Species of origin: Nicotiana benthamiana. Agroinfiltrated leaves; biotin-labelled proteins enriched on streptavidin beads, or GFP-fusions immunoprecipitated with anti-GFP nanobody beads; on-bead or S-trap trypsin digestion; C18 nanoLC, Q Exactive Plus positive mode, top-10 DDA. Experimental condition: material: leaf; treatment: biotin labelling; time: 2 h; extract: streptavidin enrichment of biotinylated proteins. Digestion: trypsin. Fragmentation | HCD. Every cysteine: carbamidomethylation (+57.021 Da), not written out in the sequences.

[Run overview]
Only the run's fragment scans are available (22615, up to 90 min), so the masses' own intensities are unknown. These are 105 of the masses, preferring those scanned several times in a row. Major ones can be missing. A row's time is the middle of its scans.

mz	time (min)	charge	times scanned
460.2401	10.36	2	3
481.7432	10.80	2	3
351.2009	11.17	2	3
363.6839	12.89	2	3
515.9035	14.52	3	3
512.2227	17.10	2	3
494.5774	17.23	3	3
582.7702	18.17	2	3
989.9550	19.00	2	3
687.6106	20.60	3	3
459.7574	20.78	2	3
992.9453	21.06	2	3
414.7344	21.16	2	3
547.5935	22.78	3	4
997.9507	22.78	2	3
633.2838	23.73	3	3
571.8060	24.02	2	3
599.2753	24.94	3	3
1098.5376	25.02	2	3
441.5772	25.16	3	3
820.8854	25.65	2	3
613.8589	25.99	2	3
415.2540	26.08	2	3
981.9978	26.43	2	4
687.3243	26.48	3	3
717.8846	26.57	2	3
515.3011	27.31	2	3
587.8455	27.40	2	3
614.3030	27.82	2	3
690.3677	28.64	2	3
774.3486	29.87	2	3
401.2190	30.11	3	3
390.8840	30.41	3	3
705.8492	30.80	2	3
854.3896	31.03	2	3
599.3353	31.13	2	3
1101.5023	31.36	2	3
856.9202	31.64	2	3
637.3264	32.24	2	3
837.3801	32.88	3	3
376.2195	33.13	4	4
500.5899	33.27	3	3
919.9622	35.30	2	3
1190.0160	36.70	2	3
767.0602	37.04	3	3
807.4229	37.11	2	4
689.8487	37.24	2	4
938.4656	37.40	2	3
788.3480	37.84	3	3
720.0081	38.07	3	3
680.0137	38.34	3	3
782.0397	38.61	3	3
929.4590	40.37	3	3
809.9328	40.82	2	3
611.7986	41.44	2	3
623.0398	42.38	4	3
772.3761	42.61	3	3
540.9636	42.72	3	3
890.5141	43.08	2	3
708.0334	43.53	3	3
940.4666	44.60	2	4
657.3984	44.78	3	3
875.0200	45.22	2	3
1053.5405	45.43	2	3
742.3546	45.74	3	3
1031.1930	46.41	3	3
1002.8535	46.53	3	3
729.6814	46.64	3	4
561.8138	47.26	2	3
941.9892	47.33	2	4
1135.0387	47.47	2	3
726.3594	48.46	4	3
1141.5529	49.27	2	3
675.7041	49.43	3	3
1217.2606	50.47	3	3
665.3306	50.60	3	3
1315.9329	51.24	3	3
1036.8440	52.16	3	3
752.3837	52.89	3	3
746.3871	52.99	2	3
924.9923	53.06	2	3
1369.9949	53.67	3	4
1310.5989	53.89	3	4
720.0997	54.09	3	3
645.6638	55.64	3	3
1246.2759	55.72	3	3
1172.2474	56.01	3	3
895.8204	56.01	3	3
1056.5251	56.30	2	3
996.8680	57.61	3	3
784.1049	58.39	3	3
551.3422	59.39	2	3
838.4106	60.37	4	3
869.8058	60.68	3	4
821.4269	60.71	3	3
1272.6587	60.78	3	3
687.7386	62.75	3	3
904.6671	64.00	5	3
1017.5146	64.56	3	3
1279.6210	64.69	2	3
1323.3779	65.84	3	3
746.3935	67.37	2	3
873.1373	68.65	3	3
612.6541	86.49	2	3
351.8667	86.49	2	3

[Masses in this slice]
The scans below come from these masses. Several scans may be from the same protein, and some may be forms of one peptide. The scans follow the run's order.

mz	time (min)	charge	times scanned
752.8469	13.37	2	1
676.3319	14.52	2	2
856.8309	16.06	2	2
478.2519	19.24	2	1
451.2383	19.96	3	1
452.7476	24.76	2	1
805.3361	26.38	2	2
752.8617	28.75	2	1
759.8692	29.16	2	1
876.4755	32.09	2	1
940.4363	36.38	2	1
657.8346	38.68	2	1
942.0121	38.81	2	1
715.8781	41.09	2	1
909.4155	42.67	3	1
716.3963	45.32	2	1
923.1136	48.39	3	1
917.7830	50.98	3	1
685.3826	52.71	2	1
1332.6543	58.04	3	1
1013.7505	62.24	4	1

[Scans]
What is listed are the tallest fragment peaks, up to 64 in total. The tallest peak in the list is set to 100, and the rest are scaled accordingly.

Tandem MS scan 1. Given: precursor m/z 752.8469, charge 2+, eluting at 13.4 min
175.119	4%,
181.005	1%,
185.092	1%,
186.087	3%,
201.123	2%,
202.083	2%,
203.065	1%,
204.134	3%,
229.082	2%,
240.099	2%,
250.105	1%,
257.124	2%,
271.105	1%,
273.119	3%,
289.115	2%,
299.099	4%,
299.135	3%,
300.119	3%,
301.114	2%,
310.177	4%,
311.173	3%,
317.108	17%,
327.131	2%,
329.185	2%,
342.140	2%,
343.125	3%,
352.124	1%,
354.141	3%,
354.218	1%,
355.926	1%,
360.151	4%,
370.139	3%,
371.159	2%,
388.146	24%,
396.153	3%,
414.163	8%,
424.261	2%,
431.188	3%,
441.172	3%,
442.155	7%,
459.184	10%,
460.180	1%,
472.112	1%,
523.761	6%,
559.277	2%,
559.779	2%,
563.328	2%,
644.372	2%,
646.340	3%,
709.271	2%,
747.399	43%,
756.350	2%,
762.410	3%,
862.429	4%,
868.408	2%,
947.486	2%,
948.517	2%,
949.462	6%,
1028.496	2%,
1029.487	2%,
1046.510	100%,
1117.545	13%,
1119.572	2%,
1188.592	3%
Peptide call: DSNAAPSDPSTSTVR
Chance of being right: 99%
Protein: Bacterial Ig-like domain-containing protein (LOC107814239, A0A1S4C1S8, Nicotiana tabacum)
Fragment ions: 175.119 -> y1, 185.092 -> internal PS, 186.087 -> internal NA, 201.123 -> internal TV, 202.083 -> internal SN, 203.065 -> b2, 257.124 -> internal NAA, 273.119 -> internal SNA, 289.115 -> a3, 299.099 -> b3-H2O, 300.119 -> internal PSD, 317.108 -> b3, 360.151 -> a4, 370.139 -> b4-H2O, 371.159 -> internal APSD, 388.146 -> b4, 431.188 -> a5, 441.172 -> b5-H2O, 442.155 -> b5-NH3, 459.184 -> b5, 523.761 -> y10^2, 559.277 -> y11^2, 559.779 -> y11^2 M+1, 747.399 -> y7, 862.429 -> y8, 949.462 -> y9, 1028.496 -> y10-H2O, 1029.487 -> y10-NH3, 1046.510 -> y10, 1117.545 -> y11, 1188.592 -> y12

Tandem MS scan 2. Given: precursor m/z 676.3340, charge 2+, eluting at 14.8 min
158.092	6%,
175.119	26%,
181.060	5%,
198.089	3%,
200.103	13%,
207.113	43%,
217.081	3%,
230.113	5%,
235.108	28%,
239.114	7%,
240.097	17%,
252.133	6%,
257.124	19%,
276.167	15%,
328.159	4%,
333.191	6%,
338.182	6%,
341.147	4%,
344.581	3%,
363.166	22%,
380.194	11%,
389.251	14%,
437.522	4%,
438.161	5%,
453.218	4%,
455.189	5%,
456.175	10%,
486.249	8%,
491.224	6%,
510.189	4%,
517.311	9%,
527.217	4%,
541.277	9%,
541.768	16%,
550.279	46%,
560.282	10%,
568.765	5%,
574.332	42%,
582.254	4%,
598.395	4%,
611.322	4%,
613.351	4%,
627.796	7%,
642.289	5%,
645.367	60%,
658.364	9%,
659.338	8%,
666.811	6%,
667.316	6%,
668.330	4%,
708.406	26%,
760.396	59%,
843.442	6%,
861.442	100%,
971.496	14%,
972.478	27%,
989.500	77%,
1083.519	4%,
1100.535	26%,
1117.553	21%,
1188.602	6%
Peptide call: YAQQTDAGQLTR
Chance of being right: 99%
Protein: Protein ABCI7, chloroplastic (LOC104248110, A0A1U7YKU5, Nicotiana sylvestris)
Fragment ions: 158.092 -> y1-NH3, 175.119 -> y1, 200.103 -> internal AQ, 207.113 -> a2, 217.081 -> internal TD, 230.113 -> internal QT, 235.108 -> b2, 257.124 -> internal QQ, 276.167 -> y2, 328.159 -> internal AQQ, 363.166 -> b3, 389.251 -> y3, 486.249 -> y9-H2O^2, 491.224 -> b4, 517.311 -> y4, 550.279 -> y10-H2O^2, 574.332 -> y5, 645.367 -> y6, 760.396 -> y7, 843.442 -> y8-H2O, 861.442 -> y8, 971.496 -> y9-H2O, 972.478 -> y9-NH3, 989.500 -> y9, 1100.535 -> y10-NH3, 1117.553 -> y10, 1188.602 -> y11

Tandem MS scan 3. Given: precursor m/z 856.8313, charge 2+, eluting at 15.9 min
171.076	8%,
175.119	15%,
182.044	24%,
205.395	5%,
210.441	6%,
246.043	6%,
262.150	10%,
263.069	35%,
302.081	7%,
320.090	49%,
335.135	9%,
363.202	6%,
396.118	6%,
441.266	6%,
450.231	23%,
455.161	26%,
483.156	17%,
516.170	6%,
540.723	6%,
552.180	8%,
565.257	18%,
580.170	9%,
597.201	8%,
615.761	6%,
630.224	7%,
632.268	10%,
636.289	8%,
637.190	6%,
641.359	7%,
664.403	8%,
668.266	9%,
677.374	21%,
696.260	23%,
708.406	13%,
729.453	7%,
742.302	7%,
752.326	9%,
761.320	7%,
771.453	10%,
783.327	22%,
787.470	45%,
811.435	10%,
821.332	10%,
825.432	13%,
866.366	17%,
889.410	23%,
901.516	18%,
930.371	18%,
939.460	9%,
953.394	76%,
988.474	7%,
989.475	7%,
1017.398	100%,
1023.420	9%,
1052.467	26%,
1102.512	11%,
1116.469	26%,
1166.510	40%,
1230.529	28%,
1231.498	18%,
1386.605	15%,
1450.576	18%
Peptide call: DM[+15.9949]GYNVSMM[+31.9898]ADSTSR
Chance of being right: 50%
Also possible: DM[+15.9949]GYNVSM[+31.9898]MADSTSR - 40%
The peaks do not settle the modification site.
Protein: V-type proton ATPase catalytic subunit A (LOC107809443, A0A1S4BL36, Nicotiana tabacum)
Fragment ions, taking the likeliest candidate: 175.119 -> y1, 262.150 -> y2, 263.069 -> b2, 302.081 -> b3-H2O, 320.090 -> b3, 335.135 -> internal GYN, 363.202 -> y3, 450.231 -> y4, 455.161 -> a4, 483.156 -> b4, 565.257 -> y5, 580.170 -> b5-NH3, 597.201 -> b5, 615.761 -> y11^2, 632.268 -> b6-CH4SO, 636.289 -> y6, 668.266 -> a6, 696.260 -> b6, 930.371 -> y8, 1017.398 -> y9, 1116.469 -> y10, 1230.529 -> y11, 1450.576 -> y13

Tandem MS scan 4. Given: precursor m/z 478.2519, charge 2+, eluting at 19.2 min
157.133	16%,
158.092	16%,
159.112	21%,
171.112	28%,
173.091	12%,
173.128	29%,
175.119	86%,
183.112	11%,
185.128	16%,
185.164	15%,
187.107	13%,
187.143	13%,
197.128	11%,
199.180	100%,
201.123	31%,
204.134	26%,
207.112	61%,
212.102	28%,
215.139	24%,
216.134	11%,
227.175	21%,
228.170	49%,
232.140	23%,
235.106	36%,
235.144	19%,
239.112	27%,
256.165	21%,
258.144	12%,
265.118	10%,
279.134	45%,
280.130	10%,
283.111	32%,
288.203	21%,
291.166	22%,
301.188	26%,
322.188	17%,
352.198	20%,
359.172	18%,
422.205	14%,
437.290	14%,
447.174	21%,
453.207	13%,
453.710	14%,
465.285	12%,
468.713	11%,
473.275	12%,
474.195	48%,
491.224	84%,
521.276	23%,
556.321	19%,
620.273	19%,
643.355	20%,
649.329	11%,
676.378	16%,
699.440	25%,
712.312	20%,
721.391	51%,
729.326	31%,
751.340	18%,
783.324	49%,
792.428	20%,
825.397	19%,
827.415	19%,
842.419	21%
Peptide call: YASLVMSGK
Chance of being right: 99%
Protein: Carbamoyl phosphate synthase arginine-specific large chain, chloroplastic (LOC104229125, A0A1U7WN60, Nicotiana sylvestris)
Fragment ions: 187.107 -> y2-NH3, 204.134 -> y2, 207.112 -> a2, 235.106 -> b2, 291.166 -> y3, 352.198 -> y7-H2O^2, 422.205 -> y4, 521.276 -> y5, 721.391 -> y7, 792.428 -> y8

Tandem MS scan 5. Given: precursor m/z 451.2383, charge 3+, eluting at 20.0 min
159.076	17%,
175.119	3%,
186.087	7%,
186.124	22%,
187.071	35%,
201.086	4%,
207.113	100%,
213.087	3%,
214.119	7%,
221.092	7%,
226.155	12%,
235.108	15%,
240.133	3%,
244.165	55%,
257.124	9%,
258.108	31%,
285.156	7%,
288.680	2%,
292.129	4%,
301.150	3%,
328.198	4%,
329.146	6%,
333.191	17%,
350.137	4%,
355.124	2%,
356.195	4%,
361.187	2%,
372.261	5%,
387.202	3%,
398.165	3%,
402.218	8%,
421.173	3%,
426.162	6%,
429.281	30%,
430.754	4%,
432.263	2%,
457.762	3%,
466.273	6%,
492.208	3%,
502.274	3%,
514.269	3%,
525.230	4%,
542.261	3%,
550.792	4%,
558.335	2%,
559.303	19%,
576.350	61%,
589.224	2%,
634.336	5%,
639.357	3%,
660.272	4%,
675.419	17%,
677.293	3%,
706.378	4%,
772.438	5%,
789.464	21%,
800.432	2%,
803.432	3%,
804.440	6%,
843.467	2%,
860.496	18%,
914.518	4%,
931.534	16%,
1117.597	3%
Peptide call: AYGEAANVFGKPK
Chance of being right: 99%
Protein: Oxygen-evolving enhancer protein 2-2, chloroplastic (PSBP2, P18212, Nicotiana tabacum) (or a close relative)
Fragment ions: 159.076 -> internal GE-CO, 186.087 -> internal AN, 186.124 -> internal GK, 187.071 -> internal GE, 201.086 -> internal EA, 207.113 -> a2, 214.119 -> internal NV, 221.092 -> internal YG, 226.155 -> y2-H2O, 235.108 -> b2, 244.165 -> y2, 257.124 -> internal AAN, 258.108 -> internal GEA, 285.156 -> internal ANV, 288.680 -> y5^2, 292.129 -> b3, 329.146 -> internal GEAA, 333.191 -> internal FGK, 350.137 -> internal YGE, 356.195 -> internal AANV, 361.187 -> internal NVF, 372.261 -> y3, 421.173 -> b4, 429.281 -> y4, 430.754 -> y8^2, 432.263 -> internal VFGK, 457.762 -> y9-NH3^2, 466.273 -> y9^2, 492.208 -> b5, 550.792 -> y11-NH3^2, 559.303 -> y11^2, 576.350 -> y5, 675.419 -> y6, 677.293 -> b7, 772.438 -> y7-NH3, 789.464 -> y7, 843.467 -> y8-NH3, 860.496 -> y8, 914.518 -> y9-NH3, 931.534 -> y9, 1117.597 -> y11

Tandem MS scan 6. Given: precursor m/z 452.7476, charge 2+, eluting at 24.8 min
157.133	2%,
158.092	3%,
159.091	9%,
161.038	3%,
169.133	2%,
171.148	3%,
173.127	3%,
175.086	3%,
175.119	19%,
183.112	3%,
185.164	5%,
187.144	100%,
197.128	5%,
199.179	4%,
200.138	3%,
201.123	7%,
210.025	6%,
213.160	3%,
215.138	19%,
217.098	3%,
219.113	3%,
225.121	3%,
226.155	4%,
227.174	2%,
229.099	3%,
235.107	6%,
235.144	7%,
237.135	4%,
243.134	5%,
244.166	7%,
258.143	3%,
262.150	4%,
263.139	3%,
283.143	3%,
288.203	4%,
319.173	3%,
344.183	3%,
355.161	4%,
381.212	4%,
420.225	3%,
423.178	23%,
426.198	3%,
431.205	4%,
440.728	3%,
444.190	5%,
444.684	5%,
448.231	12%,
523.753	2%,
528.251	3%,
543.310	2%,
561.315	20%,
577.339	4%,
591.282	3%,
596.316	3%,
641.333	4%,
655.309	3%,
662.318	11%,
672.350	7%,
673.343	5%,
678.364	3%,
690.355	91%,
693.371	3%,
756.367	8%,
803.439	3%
Peptide call: TIEIWSR
Chance of being right: 99%
Protein: Protein transport protein Sec31A-like (LOC104238247, A0A1U7XFL9, Nicotiana sylvestris)
Fragment ions: 158.092 -> y1-NH3, 159.091 -> imm(W), 175.119 -> y1, 187.144 -> a2, 197.128 -> b2-H2O, 215.138 -> b2, 225.121 -> internal IE-H2O, 243.134 -> internal IE, 262.150 -> y2, 344.183 -> b3, 431.205 -> y3-NH3, 448.231 -> y3, 561.315 -> y4, 672.350 -> y5-H2O, 690.355 -> y5, 803.439 -> y6

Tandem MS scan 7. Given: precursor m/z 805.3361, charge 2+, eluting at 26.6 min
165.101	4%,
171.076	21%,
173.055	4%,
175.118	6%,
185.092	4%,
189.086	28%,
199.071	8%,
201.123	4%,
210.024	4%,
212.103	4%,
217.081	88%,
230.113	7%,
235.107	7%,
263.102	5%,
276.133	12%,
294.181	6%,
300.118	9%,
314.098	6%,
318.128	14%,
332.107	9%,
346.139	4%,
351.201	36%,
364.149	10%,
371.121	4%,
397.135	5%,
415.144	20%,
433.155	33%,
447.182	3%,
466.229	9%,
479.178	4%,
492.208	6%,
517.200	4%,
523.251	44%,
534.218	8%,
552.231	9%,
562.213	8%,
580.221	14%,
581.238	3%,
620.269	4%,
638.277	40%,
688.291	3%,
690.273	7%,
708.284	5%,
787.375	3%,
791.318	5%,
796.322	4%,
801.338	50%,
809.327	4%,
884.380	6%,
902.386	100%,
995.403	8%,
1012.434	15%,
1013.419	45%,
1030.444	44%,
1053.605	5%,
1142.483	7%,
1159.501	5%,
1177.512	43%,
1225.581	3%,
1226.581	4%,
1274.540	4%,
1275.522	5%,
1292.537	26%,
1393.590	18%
Peptide call: TDTDFQTYN[+0.9840]GDGFK
Chance of being right: 99%
Protein: Oxygen-evolving enhancer protein 2-2, chloroplastic (PSBP2, P18212, Nicotiana tabacum) (or a close relative)
Fragment ions: 173.055 -> internal N[+0.9840]G, 189.086 -> a2, 199.071 -> b2-H2O, 212.103 -> internal QT-H2O, 217.081 -> b2, 230.113 -> internal QT, 235.107 -> internal DF-CO, 263.102 -> internal DF, 276.133 -> internal FQ, 294.181 -> y2, 300.118 -> b3-H2O, 314.098 -> internal DTD-H2O, 318.128 -> b3, 332.107 -> internal DTD, 346.139 -> internal TDF-H2O, 351.201 -> y3, 364.149 -> internal TDF, 415.144 -> b4-H2O, 433.155 -> b4, 466.229 -> y4, 479.178 -> internal DTDF, 492.208 -> internal TDFQ, 523.251 -> y5, 552.231 -> a5, 562.213 -> b5-H2O, 580.221 -> b5, 620.269 -> y6-H2O, 638.277 -> y6, 688.291 -> y12-H2O^2, 690.273 -> b6-H2O, 708.284 -> b6, 791.318 -> b7-H2O, 796.322 -> precursor-H2O^2, 801.338 -> y7, 809.327 -> b7, 884.380 -> y8-H2O, 902.386 -> y8, 1012.434 -> y9-H2O, 1013.419 -> y9-NH3, 1030.444 -> y9, 1159.501 -> y10-H2O, 1177.512 -> y10, 1274.540 -> y11-H2O, 1275.522 -> y11-NH3, 1292.537 -> y11, 1393.590 -> y12

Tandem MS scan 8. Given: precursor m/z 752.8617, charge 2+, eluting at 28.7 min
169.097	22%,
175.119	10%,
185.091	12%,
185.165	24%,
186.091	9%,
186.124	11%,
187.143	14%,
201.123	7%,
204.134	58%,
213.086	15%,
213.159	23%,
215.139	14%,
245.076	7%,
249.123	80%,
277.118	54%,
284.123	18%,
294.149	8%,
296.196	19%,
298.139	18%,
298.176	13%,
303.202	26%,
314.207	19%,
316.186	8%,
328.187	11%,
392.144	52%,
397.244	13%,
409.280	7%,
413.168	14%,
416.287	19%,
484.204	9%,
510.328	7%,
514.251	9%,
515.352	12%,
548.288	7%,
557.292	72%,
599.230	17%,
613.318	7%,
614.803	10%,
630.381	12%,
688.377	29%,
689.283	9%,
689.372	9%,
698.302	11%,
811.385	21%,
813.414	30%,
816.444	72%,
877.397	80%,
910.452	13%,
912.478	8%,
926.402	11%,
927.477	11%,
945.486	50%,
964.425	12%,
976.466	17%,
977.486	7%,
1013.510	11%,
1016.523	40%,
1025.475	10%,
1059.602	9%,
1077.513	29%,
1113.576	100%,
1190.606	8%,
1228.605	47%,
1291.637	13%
Peptide call: FEDPAEGEDVLVGK
Chance of being right: 99%
Protein: V-type proton ATPase catalytic subunit A (LOC107809443, A0A1S4BL36, Nicotiana tabacum)
Fragment ions: 169.097 -> internal PA, 185.091 -> internal DP-CO, 185.165 -> internal VL-CO, 186.124 -> y2-H2O, 204.134 -> y2, 213.086 -> internal DP, 213.159 -> internal VL, 245.076 -> internal ED, 249.123 -> a2, 277.118 -> b2, 284.123 -> internal DPA, 298.139 -> internal PAE, 303.202 -> y3, 328.187 -> internal DVL, 392.144 -> b3, 413.168 -> internal EDPA, 416.287 -> y4, 484.204 -> internal PAEGE, 515.352 -> y5, 548.288 -> y11-H2O^2, 557.292 -> y11^2, 599.230 -> internal PAEGED, 614.803 -> y12^2, 630.381 -> y6, 816.444 -> y8, 927.477 -> y9-H2O, 945.486 -> y9, 1016.523 -> y10, 1113.576 -> y11, 1228.605 -> y12

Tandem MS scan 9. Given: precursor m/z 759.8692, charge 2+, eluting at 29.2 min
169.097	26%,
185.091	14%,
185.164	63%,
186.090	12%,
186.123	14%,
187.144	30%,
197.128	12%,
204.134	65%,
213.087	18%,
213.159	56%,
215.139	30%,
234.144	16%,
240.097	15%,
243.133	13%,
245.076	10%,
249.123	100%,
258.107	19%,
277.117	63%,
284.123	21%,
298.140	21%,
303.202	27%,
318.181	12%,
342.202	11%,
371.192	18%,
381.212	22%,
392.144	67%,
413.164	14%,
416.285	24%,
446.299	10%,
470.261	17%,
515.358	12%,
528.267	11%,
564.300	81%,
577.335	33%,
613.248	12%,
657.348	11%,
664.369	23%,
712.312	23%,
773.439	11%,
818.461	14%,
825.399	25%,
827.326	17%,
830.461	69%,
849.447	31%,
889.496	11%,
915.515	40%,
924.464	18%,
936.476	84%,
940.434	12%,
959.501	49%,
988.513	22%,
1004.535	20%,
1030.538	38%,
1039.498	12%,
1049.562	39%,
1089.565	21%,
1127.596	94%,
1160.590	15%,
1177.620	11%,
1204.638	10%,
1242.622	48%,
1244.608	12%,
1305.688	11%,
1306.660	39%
Peptide call: not identified

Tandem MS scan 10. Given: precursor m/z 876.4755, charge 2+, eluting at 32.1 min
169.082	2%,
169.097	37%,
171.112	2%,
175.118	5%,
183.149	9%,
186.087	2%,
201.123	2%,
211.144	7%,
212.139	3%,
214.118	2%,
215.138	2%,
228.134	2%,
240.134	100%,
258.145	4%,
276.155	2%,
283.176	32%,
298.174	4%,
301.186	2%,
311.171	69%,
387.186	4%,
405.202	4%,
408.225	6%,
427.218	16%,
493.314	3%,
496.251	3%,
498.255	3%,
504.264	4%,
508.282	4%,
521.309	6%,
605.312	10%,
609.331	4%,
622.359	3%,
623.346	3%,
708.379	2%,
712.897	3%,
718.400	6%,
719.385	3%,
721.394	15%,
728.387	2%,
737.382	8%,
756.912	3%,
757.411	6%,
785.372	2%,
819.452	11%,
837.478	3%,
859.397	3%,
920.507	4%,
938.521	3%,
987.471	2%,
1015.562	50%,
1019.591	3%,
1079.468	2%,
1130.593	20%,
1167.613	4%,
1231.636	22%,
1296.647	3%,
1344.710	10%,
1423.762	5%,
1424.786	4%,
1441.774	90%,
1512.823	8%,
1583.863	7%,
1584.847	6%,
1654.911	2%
Peptide call: PAAAPLTDPVTLTVEEK
Chance of being right: 99%
Protein: Coatomer subunit delta (LOC104231067, A0A1U7WQT8, Nicotiana sylvestris)
Fragment ions: 169.097 -> b2, 183.149 -> internal PL-CO, 201.123 -> internal VT, 211.144 -> internal PL, 212.139 -> a3, 214.118 -> internal AAA, 215.138 -> internal LT, 240.134 -> b3, 258.145 -> y2-H2O, 276.155 -> y2, 283.176 -> a4, 298.174 -> internal PVT, 311.171 -> b4, 387.186 -> y3-H2O, 405.202 -> y3, 408.225 -> b5, 427.218 -> internal PLTD, 493.314 -> a6, 504.264 -> y4, 508.282 -> y9^2, 521.309 -> b6, 605.312 -> y5, 622.359 -> b7, 718.400 -> y6, 719.385 -> b8-H2O, 721.394 -> y13^2, 737.382 -> b8, 756.912 -> y14^2, 819.452 -> y7, 1015.562 -> y9, 1130.593 -> y10, 1231.636 -> y11, 1344.710 -> y12, 1423.762 -> y13-H2O, 1441.774 -> y13, 1512.823 -> y14, 1583.863 -> y15, 1654.911 -> y16

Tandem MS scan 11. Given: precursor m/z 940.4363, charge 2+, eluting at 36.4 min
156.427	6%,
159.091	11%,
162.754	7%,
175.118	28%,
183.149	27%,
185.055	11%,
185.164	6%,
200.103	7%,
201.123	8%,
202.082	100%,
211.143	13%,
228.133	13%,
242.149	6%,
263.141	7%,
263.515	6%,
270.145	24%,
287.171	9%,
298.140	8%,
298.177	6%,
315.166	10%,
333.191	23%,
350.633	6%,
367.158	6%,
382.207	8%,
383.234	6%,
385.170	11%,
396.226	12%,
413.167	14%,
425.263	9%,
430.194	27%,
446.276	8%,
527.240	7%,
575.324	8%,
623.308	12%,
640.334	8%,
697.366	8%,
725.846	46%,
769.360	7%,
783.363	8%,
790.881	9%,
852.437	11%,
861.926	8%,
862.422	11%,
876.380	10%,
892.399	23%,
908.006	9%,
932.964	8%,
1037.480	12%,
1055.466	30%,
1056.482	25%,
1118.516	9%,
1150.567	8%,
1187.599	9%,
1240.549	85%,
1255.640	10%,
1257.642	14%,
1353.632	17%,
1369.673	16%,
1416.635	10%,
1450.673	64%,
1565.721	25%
Peptide call: SNIDPIGQYSDDEIWK
Chance of being right: 75%
Also possible: SNIDPLGQYSDDEIWK - 25%
Leucine and isoleucine cannot be told apart here.
Protein: ABC-type xenobiotic transporter (LOC104210647, A0A1U7V817, Nicotiana sylvestris)
Fragment ions, taking the likeliest candidate: 159.091 -> imm(W), 183.149 -> internal PI-CO, 185.055 -> b2-NH3, 202.082 -> b2, 211.143 -> internal PI, 228.133 -> internal NI, 287.171 -> a3, 298.140 -> b3-NH3, 315.166 -> b3, 333.191 -> y2, 396.226 -> internal PIGQ, 413.167 -> b4-NH3, 430.194 -> b4, 446.276 -> y3, 527.240 -> b5, 575.324 -> y4, 623.308 -> b6-NH3, 640.334 -> b6, 725.846 -> y12^2, 783.363 -> y13^2, 892.399 -> y7, 1055.466 -> y8, 1240.549 -> y10, 1353.632 -> y11, 1450.673 -> y12, 1565.721 -> y13

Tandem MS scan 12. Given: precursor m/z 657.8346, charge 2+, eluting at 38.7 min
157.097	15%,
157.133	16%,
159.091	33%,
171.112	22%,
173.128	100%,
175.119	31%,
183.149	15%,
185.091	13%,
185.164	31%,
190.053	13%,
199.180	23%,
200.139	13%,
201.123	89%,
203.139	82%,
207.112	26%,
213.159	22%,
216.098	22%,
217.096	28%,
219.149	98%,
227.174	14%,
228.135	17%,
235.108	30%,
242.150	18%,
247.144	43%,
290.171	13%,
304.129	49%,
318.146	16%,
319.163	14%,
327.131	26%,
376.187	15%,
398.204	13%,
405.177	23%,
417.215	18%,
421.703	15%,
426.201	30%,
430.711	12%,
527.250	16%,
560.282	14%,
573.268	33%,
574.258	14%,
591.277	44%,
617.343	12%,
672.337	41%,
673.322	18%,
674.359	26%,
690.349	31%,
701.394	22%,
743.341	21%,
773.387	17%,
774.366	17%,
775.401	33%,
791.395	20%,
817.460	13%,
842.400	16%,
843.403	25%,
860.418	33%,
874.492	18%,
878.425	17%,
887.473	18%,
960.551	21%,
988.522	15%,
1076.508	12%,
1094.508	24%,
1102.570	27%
Peptide call: FVENTVTSFSLA
Chance of being right: 99%
Protein: a variant or close relative of Oxygen-evolving enhancer protein 2-2, chloroplastic (PSBP2, P18212, Nicotiana tabacum)
Fragment ions: 203.139 -> y2, 219.149 -> a2, 247.144 -> b2, 290.171 -> y3, 376.187 -> b3, 573.268 -> b5-H2O, 591.277 -> b5, 672.337 -> b6-H2O, 673.322 -> b6-NH3, 690.349 -> b6, 773.387 -> b7-H2O, 774.366 -> b7-NH3, 791.395 -> b7, 860.418 -> b8-H2O, 878.425 -> b8, 1094.508 -> b10-H2O

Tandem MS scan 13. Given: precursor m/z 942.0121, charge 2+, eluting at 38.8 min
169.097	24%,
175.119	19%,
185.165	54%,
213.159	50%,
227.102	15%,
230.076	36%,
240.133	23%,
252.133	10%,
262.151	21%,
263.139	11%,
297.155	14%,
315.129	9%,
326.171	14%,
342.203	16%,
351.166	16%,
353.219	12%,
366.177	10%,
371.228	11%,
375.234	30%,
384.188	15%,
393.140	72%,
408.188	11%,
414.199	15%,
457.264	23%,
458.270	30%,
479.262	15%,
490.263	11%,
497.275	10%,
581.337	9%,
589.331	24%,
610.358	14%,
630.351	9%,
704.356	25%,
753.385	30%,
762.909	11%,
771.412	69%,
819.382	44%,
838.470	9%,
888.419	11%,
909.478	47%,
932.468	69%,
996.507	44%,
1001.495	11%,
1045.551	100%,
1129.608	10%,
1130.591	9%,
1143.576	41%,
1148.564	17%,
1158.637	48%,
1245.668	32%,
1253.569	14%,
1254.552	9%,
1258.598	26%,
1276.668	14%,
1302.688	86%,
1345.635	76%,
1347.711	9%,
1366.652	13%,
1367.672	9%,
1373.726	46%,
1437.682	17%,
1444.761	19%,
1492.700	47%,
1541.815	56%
Peptide call: LVEPAAGSIIIDDVDISR
Chance of being right: 99%
Protein: ABC-type xenobiotic transporter (LOC104210647, A0A1U7V817, Nicotiana sylvestris)
Fragment ions: 169.097 -> internal PA, 175.119 -> y1, 185.165 -> a2, 213.159 -> b2, 227.102 -> internal EP, 240.133 -> internal PAA, 262.151 -> y2, 297.155 -> internal PAAG, 326.171 -> internal VEP, 342.203 -> b3, 371.228 -> internal GSII, 375.234 -> y3, 384.188 -> internal PAAGS, 490.263 -> y4, 497.275 -> internal PAAGSI, 589.331 -> y5, 704.356 -> y6, 771.412 -> y15^2, 819.382 -> y7, 838.470 -> b9, 932.468 -> y8, 1045.551 -> y9, 1158.637 -> y10, 1245.668 -> y11, 1276.668 -> b13-H2O, 1302.688 -> y12, 1373.726 -> y13, 1444.761 -> y14, 1541.815 -> y15

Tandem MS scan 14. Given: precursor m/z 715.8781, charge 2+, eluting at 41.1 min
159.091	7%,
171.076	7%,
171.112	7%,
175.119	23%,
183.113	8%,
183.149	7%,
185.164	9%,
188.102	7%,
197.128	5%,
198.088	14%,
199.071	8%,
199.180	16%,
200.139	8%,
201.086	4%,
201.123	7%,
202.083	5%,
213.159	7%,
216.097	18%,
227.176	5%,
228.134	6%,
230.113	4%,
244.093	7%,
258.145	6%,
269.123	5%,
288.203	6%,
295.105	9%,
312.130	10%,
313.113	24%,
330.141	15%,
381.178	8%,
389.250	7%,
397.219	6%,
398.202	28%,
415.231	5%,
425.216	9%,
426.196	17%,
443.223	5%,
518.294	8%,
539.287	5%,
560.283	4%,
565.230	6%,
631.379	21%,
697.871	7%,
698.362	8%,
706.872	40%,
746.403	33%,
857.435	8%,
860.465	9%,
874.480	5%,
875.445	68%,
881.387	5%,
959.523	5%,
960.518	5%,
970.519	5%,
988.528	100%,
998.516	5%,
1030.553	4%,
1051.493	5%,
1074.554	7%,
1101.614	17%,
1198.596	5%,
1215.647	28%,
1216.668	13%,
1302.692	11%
Peptide call: QSNILEDLETLR
Chance of being right: 99%
Protein: Coatomer subunit delta (LOC104231067, A0A1U7WQT8, Nicotiana sylvestris)
Fragment ions: 175.119 -> y1, 188.102 -> a2, 198.088 -> b2-H2O, 199.071 -> b2-NH3, 199.180 -> internal IL-CO, 200.139 -> internal NI-CO, 202.083 -> internal SN, 216.097 -> b2, 227.176 -> internal IL, 228.134 -> internal NI, 288.203 -> y2, 312.130 -> b3-H2O, 313.113 -> b3-NH3, 330.141 -> b3, 389.250 -> y3, 415.231 -> a4, 425.216 -> b4-H2O, 426.196 -> b4-NH3, 443.223 -> b4, 518.294 -> y4, 539.287 -> b5-NH3, 631.379 -> y5, 706.872 -> precursor-H2O^2, 746.403 -> y6, 857.435 -> y7-H2O, 875.445 -> y7, 970.519 -> y8-H2O, 988.528 -> y8, 1101.614 -> y9, 1215.647 -> y10, 1302.692 -> y11

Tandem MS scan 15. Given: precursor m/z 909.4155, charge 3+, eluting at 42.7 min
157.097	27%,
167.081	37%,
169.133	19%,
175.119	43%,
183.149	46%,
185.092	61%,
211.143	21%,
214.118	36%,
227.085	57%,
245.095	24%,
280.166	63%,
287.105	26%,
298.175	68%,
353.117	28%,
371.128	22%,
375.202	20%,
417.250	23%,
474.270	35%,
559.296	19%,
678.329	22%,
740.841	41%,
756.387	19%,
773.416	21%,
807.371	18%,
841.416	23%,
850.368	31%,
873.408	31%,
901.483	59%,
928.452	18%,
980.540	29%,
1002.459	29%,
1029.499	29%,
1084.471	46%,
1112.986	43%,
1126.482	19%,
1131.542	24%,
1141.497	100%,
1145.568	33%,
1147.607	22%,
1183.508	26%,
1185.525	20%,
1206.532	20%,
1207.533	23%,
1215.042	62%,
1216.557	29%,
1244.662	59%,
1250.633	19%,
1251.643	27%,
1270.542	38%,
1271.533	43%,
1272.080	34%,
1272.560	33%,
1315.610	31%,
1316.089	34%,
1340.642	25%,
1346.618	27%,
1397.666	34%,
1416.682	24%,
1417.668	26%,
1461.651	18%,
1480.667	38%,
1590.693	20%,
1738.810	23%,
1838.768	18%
Peptide call: PSLFGGPMTTFEDSEKESEYGYVR
Chance of being right: 90%
Protein: V-type proton ATPase catalytic subunit A (LOC107809443, A0A1S4BL36, Nicotiana tabacum)
Fragment ions: 157.097 -> a2, 167.081 -> b2-H2O, 175.119 -> y1, 185.092 -> b2, 280.166 -> b3-H2O, 298.175 -> b3, 375.202 -> internal LFGG, 559.296 -> b6, 873.408 -> y7, 1002.459 -> y8, 1084.471 -> y18^2, 1112.986 -> y19^2, 1141.497 -> y20^2, 1206.532 -> y21-NH3^2, 1215.042 -> y21^2, 1346.618 -> y11, 1461.651 -> y12, 1590.693 -> y13

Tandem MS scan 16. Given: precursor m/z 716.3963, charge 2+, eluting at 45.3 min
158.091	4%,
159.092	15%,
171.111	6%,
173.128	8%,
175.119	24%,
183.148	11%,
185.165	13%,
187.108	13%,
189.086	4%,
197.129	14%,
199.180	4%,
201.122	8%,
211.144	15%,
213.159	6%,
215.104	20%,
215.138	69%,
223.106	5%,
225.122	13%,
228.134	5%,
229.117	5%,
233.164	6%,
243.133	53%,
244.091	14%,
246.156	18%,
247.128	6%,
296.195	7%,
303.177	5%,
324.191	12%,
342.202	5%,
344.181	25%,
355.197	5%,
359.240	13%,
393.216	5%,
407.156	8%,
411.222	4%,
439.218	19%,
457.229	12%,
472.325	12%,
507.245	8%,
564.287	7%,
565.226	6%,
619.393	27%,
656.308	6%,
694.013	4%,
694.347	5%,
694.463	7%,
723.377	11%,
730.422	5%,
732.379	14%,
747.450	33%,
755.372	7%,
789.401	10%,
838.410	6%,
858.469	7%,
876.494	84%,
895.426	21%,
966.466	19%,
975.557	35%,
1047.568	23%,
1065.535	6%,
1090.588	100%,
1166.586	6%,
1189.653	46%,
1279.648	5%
Peptide call: ELVDVEQFLLAR
Chance of being right: 99%
Protein: Carbamoyl phosphate synthase arginine-specific large chain, chloroplastic (LOC104229125, A0A1U7WN60, Nicotiana sylvestris)
Fragment ions: 158.091 -> y1-NH3, 175.119 -> y1, 185.165 -> internal LV-CO, 187.108 -> internal VD-CO, 201.122 -> internal VE-CO, 213.159 -> internal LV, 215.104 -> internal VD, 215.138 -> a2, 225.122 -> b2-H2O, 229.117 -> internal VE, 243.133 -> b2, 246.156 -> y2, 324.191 -> b3-H2O, 342.202 -> b3, 359.240 -> y3, 439.218 -> b4-H2O, 457.229 -> b4, 472.325 -> y4, 619.393 -> y5, 730.422 -> y6-NH3, 747.450 -> y6, 876.494 -> y7, 975.557 -> y8, 1090.588 -> y9, 1189.653 -> y10

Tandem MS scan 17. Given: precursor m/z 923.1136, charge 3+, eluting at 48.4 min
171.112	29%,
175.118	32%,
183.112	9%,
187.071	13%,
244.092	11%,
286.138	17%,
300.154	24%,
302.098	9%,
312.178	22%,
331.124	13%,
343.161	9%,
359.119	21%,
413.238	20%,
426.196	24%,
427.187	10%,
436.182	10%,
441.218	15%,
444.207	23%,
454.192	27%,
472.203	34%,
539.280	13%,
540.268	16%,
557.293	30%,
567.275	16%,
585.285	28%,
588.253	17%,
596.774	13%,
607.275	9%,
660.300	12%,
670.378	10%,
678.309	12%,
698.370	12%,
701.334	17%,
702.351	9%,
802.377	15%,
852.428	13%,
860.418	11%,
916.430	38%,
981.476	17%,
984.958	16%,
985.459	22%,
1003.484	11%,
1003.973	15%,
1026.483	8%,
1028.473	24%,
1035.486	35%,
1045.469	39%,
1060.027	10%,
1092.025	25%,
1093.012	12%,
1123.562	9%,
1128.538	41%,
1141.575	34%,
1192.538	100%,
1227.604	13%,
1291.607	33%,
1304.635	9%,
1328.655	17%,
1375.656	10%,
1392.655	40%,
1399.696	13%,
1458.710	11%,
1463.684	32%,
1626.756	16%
Peptide call: IGEGDLLTGGDLYATVFENTLM[+15.9949]EHR
Chance of being right: 99%
Protein: V-type proton ATPase catalytic subunit A (LOC107809443, A0A1S4BL36, Nicotiana tabacum)
Fragment ions: 171.112 -> b2, 175.118 -> y1, 187.071 -> internal GE, 244.092 -> internal EN, 286.138 -> internal GDL, 300.154 -> b3, 302.098 -> internal EGD, 312.178 -> y2, 331.124 -> internal TGGD, 343.161 -> internal GGDL, 359.119 -> internal GEGD, 441.218 -> y3, 444.207 -> a5, 454.192 -> b5-H2O, 472.203 -> b5, 557.293 -> a6, 567.275 -> b6-H2O, 585.285 -> b6, 588.253 -> y4, 596.774 -> y9^2, 670.378 -> a7, 698.370 -> b7, 701.334 -> y5, 802.377 -> y6, 852.428 -> y7-CH4SO, 916.430 -> y7, 981.476 -> y8-CH4SO, 984.958 -> y17^2, 985.459 -> y17^2 M+1, 1003.484 -> y18-CH4SO^2, 1026.483 -> y18-H2O^2, 1035.486 -> y18^2, 1045.469 -> y8, 1060.027 -> y19-CH4SO^2, 1092.025 -> y19^2, 1123.562 -> b12-H2O, 1128.538 -> y9-CH4SO, 1141.575 -> b12, 1192.538 -> y9, 1227.604 -> y10-CH4SO, 1291.607 -> y10, 1304.635 -> b13, 1328.655 -> y11-CH4SO, 1375.656 -> b14, 1392.655 -> y11, 1399.696 -> y12-CH4SO, 1458.710 -> b15-H2O, 1463.684 -> y12, 1626.756 -> y13

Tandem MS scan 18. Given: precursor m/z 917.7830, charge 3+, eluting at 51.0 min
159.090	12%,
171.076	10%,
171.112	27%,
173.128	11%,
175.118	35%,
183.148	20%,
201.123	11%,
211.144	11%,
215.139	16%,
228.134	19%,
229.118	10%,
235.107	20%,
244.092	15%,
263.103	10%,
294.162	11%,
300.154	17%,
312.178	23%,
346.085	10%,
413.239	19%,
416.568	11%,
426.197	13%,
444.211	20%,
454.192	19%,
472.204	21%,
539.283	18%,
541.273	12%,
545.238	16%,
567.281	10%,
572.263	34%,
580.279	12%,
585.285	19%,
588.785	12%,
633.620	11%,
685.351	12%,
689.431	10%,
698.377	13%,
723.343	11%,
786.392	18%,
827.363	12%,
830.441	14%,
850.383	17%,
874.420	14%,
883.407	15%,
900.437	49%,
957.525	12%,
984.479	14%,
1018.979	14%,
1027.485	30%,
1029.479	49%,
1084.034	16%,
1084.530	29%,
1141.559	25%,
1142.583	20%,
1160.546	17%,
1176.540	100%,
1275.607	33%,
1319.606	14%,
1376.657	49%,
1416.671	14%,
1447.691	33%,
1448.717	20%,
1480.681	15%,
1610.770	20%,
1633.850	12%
Relative to scan 17, the neutral mass is about 15.99 Da lighter. Recurring here: that scan's b2, b3, b5, b6, b7, b12, y1 and y2. Shifted by that mass: that scan's y4 to 572.263, y5 to 685.351, y6 to 786.392, y7 to 900.437, y8 to 1029.479.
Peptide call: IGEGDLLTGGDLYATVFENTLMEHR
Chance of being right: 99%
Protein: V-type proton ATPase catalytic subunit A (LOC107809443, A0A1S4BL36, Nicotiana tabacum)
Fragment ions: 171.112 -> b2, 173.128 -> internal TV-CO, 175.118 -> y1, 201.123 -> internal TV, 215.139 -> internal LT, 229.118 -> internal DL, 235.107 -> internal YA, 244.092 -> internal EN, 300.154 -> b3, 312.178 -> y2, 444.211 -> a5, 454.192 -> b5-H2O, 472.204 -> b5, 567.281 -> b6-H2O, 572.263 -> y4, 585.285 -> b6, 588.785 -> y9^2, 685.351 -> y5, 698.377 -> b7, 786.392 -> y6, 883.407 -> y7-NH3, 900.437 -> y7, 1018.979 -> y18-NH3^2, 1027.485 -> y18^2, 1029.479 -> y8, 1084.034 -> y19^2, 1084.530 -> y19^2 M+1, 1141.559 -> b12, 1176.540 -> y9, 1275.607 -> y10, 1319.606 -> y24^2, 1376.657 -> y11, 1447.691 -> y12, 1610.770 -> y13

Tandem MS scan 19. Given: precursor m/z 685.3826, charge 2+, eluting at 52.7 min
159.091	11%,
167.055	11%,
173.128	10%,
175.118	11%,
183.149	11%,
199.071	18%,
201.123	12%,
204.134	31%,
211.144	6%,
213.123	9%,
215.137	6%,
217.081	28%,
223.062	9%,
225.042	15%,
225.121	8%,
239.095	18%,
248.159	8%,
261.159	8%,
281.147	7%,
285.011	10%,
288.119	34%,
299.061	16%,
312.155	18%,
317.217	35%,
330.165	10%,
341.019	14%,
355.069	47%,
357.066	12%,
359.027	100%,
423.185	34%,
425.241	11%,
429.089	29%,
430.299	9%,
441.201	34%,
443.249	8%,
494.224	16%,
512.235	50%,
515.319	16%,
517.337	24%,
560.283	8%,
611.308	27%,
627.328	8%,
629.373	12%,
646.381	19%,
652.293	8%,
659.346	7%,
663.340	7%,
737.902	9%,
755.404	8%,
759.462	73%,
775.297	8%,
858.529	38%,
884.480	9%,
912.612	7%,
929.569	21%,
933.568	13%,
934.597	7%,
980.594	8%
Peptide call: [-17.0265]-QLSEAVLESIIGK
Chance of being right: 99%
Protein: Chalcone--flavanone isomerase (CHI, Q33DL3, Nicotiana tabacum)
Fragment ions: 173.128 -> internal LS-CO, 199.071 -> internal SE-H2O, 201.123 -> internal LS, 204.134 -> y2, 217.081 -> internal SE, 225.121 -> b2, 288.119 -> internal SEA, 312.155 -> b3, 317.217 -> y3, 330.165 -> internal LSE, 423.185 -> b4-H2O, 430.299 -> y4, 441.201 -> b4, 443.249 -> internal LESI, 494.224 -> b5-H2O, 512.235 -> b5, 517.337 -> y5, 611.308 -> b6, 646.381 -> y6, 759.462 -> y7, 858.529 -> y8, 929.569 -> y9

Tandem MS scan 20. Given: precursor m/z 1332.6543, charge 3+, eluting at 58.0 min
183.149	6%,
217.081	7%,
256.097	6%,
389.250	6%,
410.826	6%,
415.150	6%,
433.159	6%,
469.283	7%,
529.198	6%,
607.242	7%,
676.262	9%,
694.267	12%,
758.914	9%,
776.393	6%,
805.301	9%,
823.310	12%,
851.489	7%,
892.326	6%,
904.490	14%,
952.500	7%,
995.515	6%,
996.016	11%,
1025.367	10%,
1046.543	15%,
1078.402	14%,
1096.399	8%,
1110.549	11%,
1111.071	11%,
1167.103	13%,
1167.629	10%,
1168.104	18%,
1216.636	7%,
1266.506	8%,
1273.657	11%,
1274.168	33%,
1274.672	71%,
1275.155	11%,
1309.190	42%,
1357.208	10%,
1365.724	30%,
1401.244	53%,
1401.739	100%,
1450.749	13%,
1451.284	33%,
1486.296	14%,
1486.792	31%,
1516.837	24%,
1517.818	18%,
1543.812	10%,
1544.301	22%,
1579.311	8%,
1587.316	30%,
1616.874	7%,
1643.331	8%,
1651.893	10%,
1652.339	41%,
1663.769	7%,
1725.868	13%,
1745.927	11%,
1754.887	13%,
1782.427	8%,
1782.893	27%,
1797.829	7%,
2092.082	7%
Peptide call: TDSEGGFESDAVAIANVLETSSAEVGGKPYYYLSVLTR
Chance of being right: 99%
Protein: Oxygen-evolving enhancer protein 2-2, chloroplastic (PSBP2, P18212, Nicotiana tabacum)
Fragment ions: 217.081 -> b2, 389.250 -> y3, 415.150 -> b4-H2O, 433.159 -> b4, 529.198 -> b6-H2O, 676.262 -> b7-H2O, 694.267 -> b7, 758.914 -> y13^2, 805.301 -> b8-H2O, 823.310 -> b8, 851.489 -> y7, 892.326 -> b9-H2O, 995.515 -> y18^2, 996.016 -> y18^2 M+1, 1025.367 -> b10, 1078.402 -> b11-H2O, 1096.399 -> b11, 1110.549 -> y20^2, 1167.103 -> y21^2, 1216.636 -> y22^2, 1266.506 -> b13, 1273.657 -> y23^2, 1274.168 -> y23^2 M+1, 1274.672 -> y10, 1309.190 -> y24^2, 1357.208 -> y25-NH3^2, 1365.724 -> y25^2, 1401.244 -> y26^2, 1401.739 -> y26^2 M+1, 1450.749 -> y27^2, 1486.296 -> y28^2, 1486.792 -> y28^2 M+1, 1516.837 -> y13, 1543.812 -> y29^2, 1544.301 -> y29^2 M+1, 1587.316 -> y30^2, 1643.331 -> y31-NH3^2, 1663.769 -> b17, 1782.427 -> y34^2

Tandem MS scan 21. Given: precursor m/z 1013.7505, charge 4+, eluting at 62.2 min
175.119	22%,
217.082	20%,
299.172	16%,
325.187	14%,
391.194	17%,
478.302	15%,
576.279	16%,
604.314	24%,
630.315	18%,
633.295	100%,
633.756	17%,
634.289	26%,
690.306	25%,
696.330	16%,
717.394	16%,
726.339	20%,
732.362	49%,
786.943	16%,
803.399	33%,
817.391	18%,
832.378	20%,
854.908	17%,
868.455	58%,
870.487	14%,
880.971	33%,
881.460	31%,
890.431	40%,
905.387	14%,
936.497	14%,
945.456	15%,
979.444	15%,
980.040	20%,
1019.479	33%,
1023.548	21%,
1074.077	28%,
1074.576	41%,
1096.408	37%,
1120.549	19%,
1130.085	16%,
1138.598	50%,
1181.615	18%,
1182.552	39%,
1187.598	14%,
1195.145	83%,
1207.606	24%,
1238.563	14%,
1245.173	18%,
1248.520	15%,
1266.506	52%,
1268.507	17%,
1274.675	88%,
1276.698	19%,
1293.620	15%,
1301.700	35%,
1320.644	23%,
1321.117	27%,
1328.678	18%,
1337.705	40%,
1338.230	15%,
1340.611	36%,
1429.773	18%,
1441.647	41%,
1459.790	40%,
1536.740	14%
Peptide call: TDSEGGFESDAVAIANVLETSSAEVIGKPYYYLSVLTR
Chance of being right: 90%
Protein: a variant or close relative of Oxygen-evolving enhancer protein 2-2, chloroplastic (PSBP2, P18212, Nicotiana tabacum)
Fragment ions: 175.119 -> y1, 217.082 -> b2, 299.172 -> internal IAN, 786.943 -> y13^2, 980.040 -> y17^2, 1023.548 -> y18^2, 1074.077 -> y19^2, 1074.576 -> y19^2 M+1, 1096.408 -> b11, 1130.085 -> y20-NH3^2, 1138.598 -> y20^2, 1195.145 -> y21^2, 1248.520 -> b13-H2O, 1266.506 -> b13, 1274.675 -> y10, 1301.700 -> y23^2, 1328.678 -> y24-NH3^2, 1459.790 -> y12

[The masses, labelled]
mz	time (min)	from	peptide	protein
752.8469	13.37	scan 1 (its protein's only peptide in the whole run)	DSNAAPSDPSTSTVR	Bacterial Ig-like domain-containing protein (A0A1S4C1S8) (rests on one peptide)
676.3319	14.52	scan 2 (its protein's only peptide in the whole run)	YAQQTDAGQLTR	Protein ABCI7, chloroplastic (A0A1U7YKU5) (rests on one peptide)
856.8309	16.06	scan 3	DM[+15.9949]GYNVSMM[+31.9898]ADSTSR (site uncertain)	V-type proton ATPase catalytic subunit A (A0A1S4BL36)
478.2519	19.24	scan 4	YASLVMSGK	Carbamoyl phosphate synthase arginine-specific large chain, chloroplastic (A0A1U7WN60)
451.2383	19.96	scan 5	AYGEAANVFGKPK	PSBP2 (or a close relative)
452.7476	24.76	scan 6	TIEIWSR	Protein transport protein Sec31A-like (A0A1U7XFL9)
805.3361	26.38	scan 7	TDTDFQTYN[+0.9840]GDGFK	PSBP2 (or a close relative)
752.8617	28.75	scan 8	FEDPAEGEDVLVGK	V-type proton ATPase catalytic subunit A (A0A1S4BL36)
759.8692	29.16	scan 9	unassigned	-
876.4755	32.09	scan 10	PAAAPLTDPVTLTVEEK	Coatomer subunit delta (A0A1U7WQT8)
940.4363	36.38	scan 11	SNIDPIGQYSDDEIWK (I or L uncertain)	ABC-type xenobiotic transporter (A0A1U7V817)
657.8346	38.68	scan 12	FVENTVTSFSLA	a variant or close relative of PSBP2
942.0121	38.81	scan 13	LVEPAAGSIIIDDVDISR	ABC-type xenobiotic transporter (A0A1U7V817)
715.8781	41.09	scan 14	QSNILEDLETLR	Coatomer subunit delta (A0A1U7WQT8)
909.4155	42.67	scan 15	PSLFGGPMTTFEDSEKESEYGYVR	V-type proton ATPase catalytic subunit A (A0A1S4BL36)
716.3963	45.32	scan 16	ELVDVEQFLLAR	Carbamoyl phosphate synthase arginine-specific large chain, chloroplastic (A0A1U7WN60)
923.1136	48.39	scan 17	IGEGDLLTGGDLYATVFENTLM[+15.9949]EHR	V-type proton ATPase catalytic subunit A (A0A1S4BL36)
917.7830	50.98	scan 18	IGEGDLLTGGDLYATVFENTLMEHR	V-type proton ATPase catalytic subunit A (A0A1S4BL36)
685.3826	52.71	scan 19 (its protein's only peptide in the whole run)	[-17.0265]-QLSEAVLESIIGK	CHI (rests on one peptide)
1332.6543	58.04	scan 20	TDSEGGFESDAVAIANVLETSSAEVGGKPYYYLSVLTR	PSBP2
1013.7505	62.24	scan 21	TDSEGGFESDAVAIANVLETSSAEVIGKPYYYLSVLTR	a variant or close relative of PSBP2

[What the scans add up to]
- Scans 3, 8, 15, 17 and 18: 4 peptides of V-type proton ATPase catalytic subunit A (LOC107809443, A0A1S4BL36, Nicotiana tabacum). These scans cover residues 2-25, 143-167, 342-356 and 590-603 of its 623 residues.
- Scans 4 and 16: 2 peptides of Carbamoyl phosphate synthase arginine-specific large chain, chloroplastic (LOC104229125, A0A1U7WN60, Nicotiana sylvestris). These scans cover residues 551-562 and 961-969 of its 1190 residues.
- Scans 5, 7, 12, 20 and 21: 5 peptides of Oxygen-evolving enhancer protein 2-2, chloroplastic (PSBP2, P18212, Nicotiana tabacum) or of its close relatives.
- Scans 10 and 14: 2 peptides of Coatomer subunit delta (LOC104231067, A0A1U7WQT8, Nicotiana sylvestris). These scans cover residues 73-84 and 281-297 of its 530 residues.
- Scans 11 and 13: 2 peptides of ABC-type xenobiotic transporter (LOC104210647, A0A1U7V817, Nicotiana sylvestris). These scans cover residues 1322-1339 and 1365-1380 of its 1514 residues.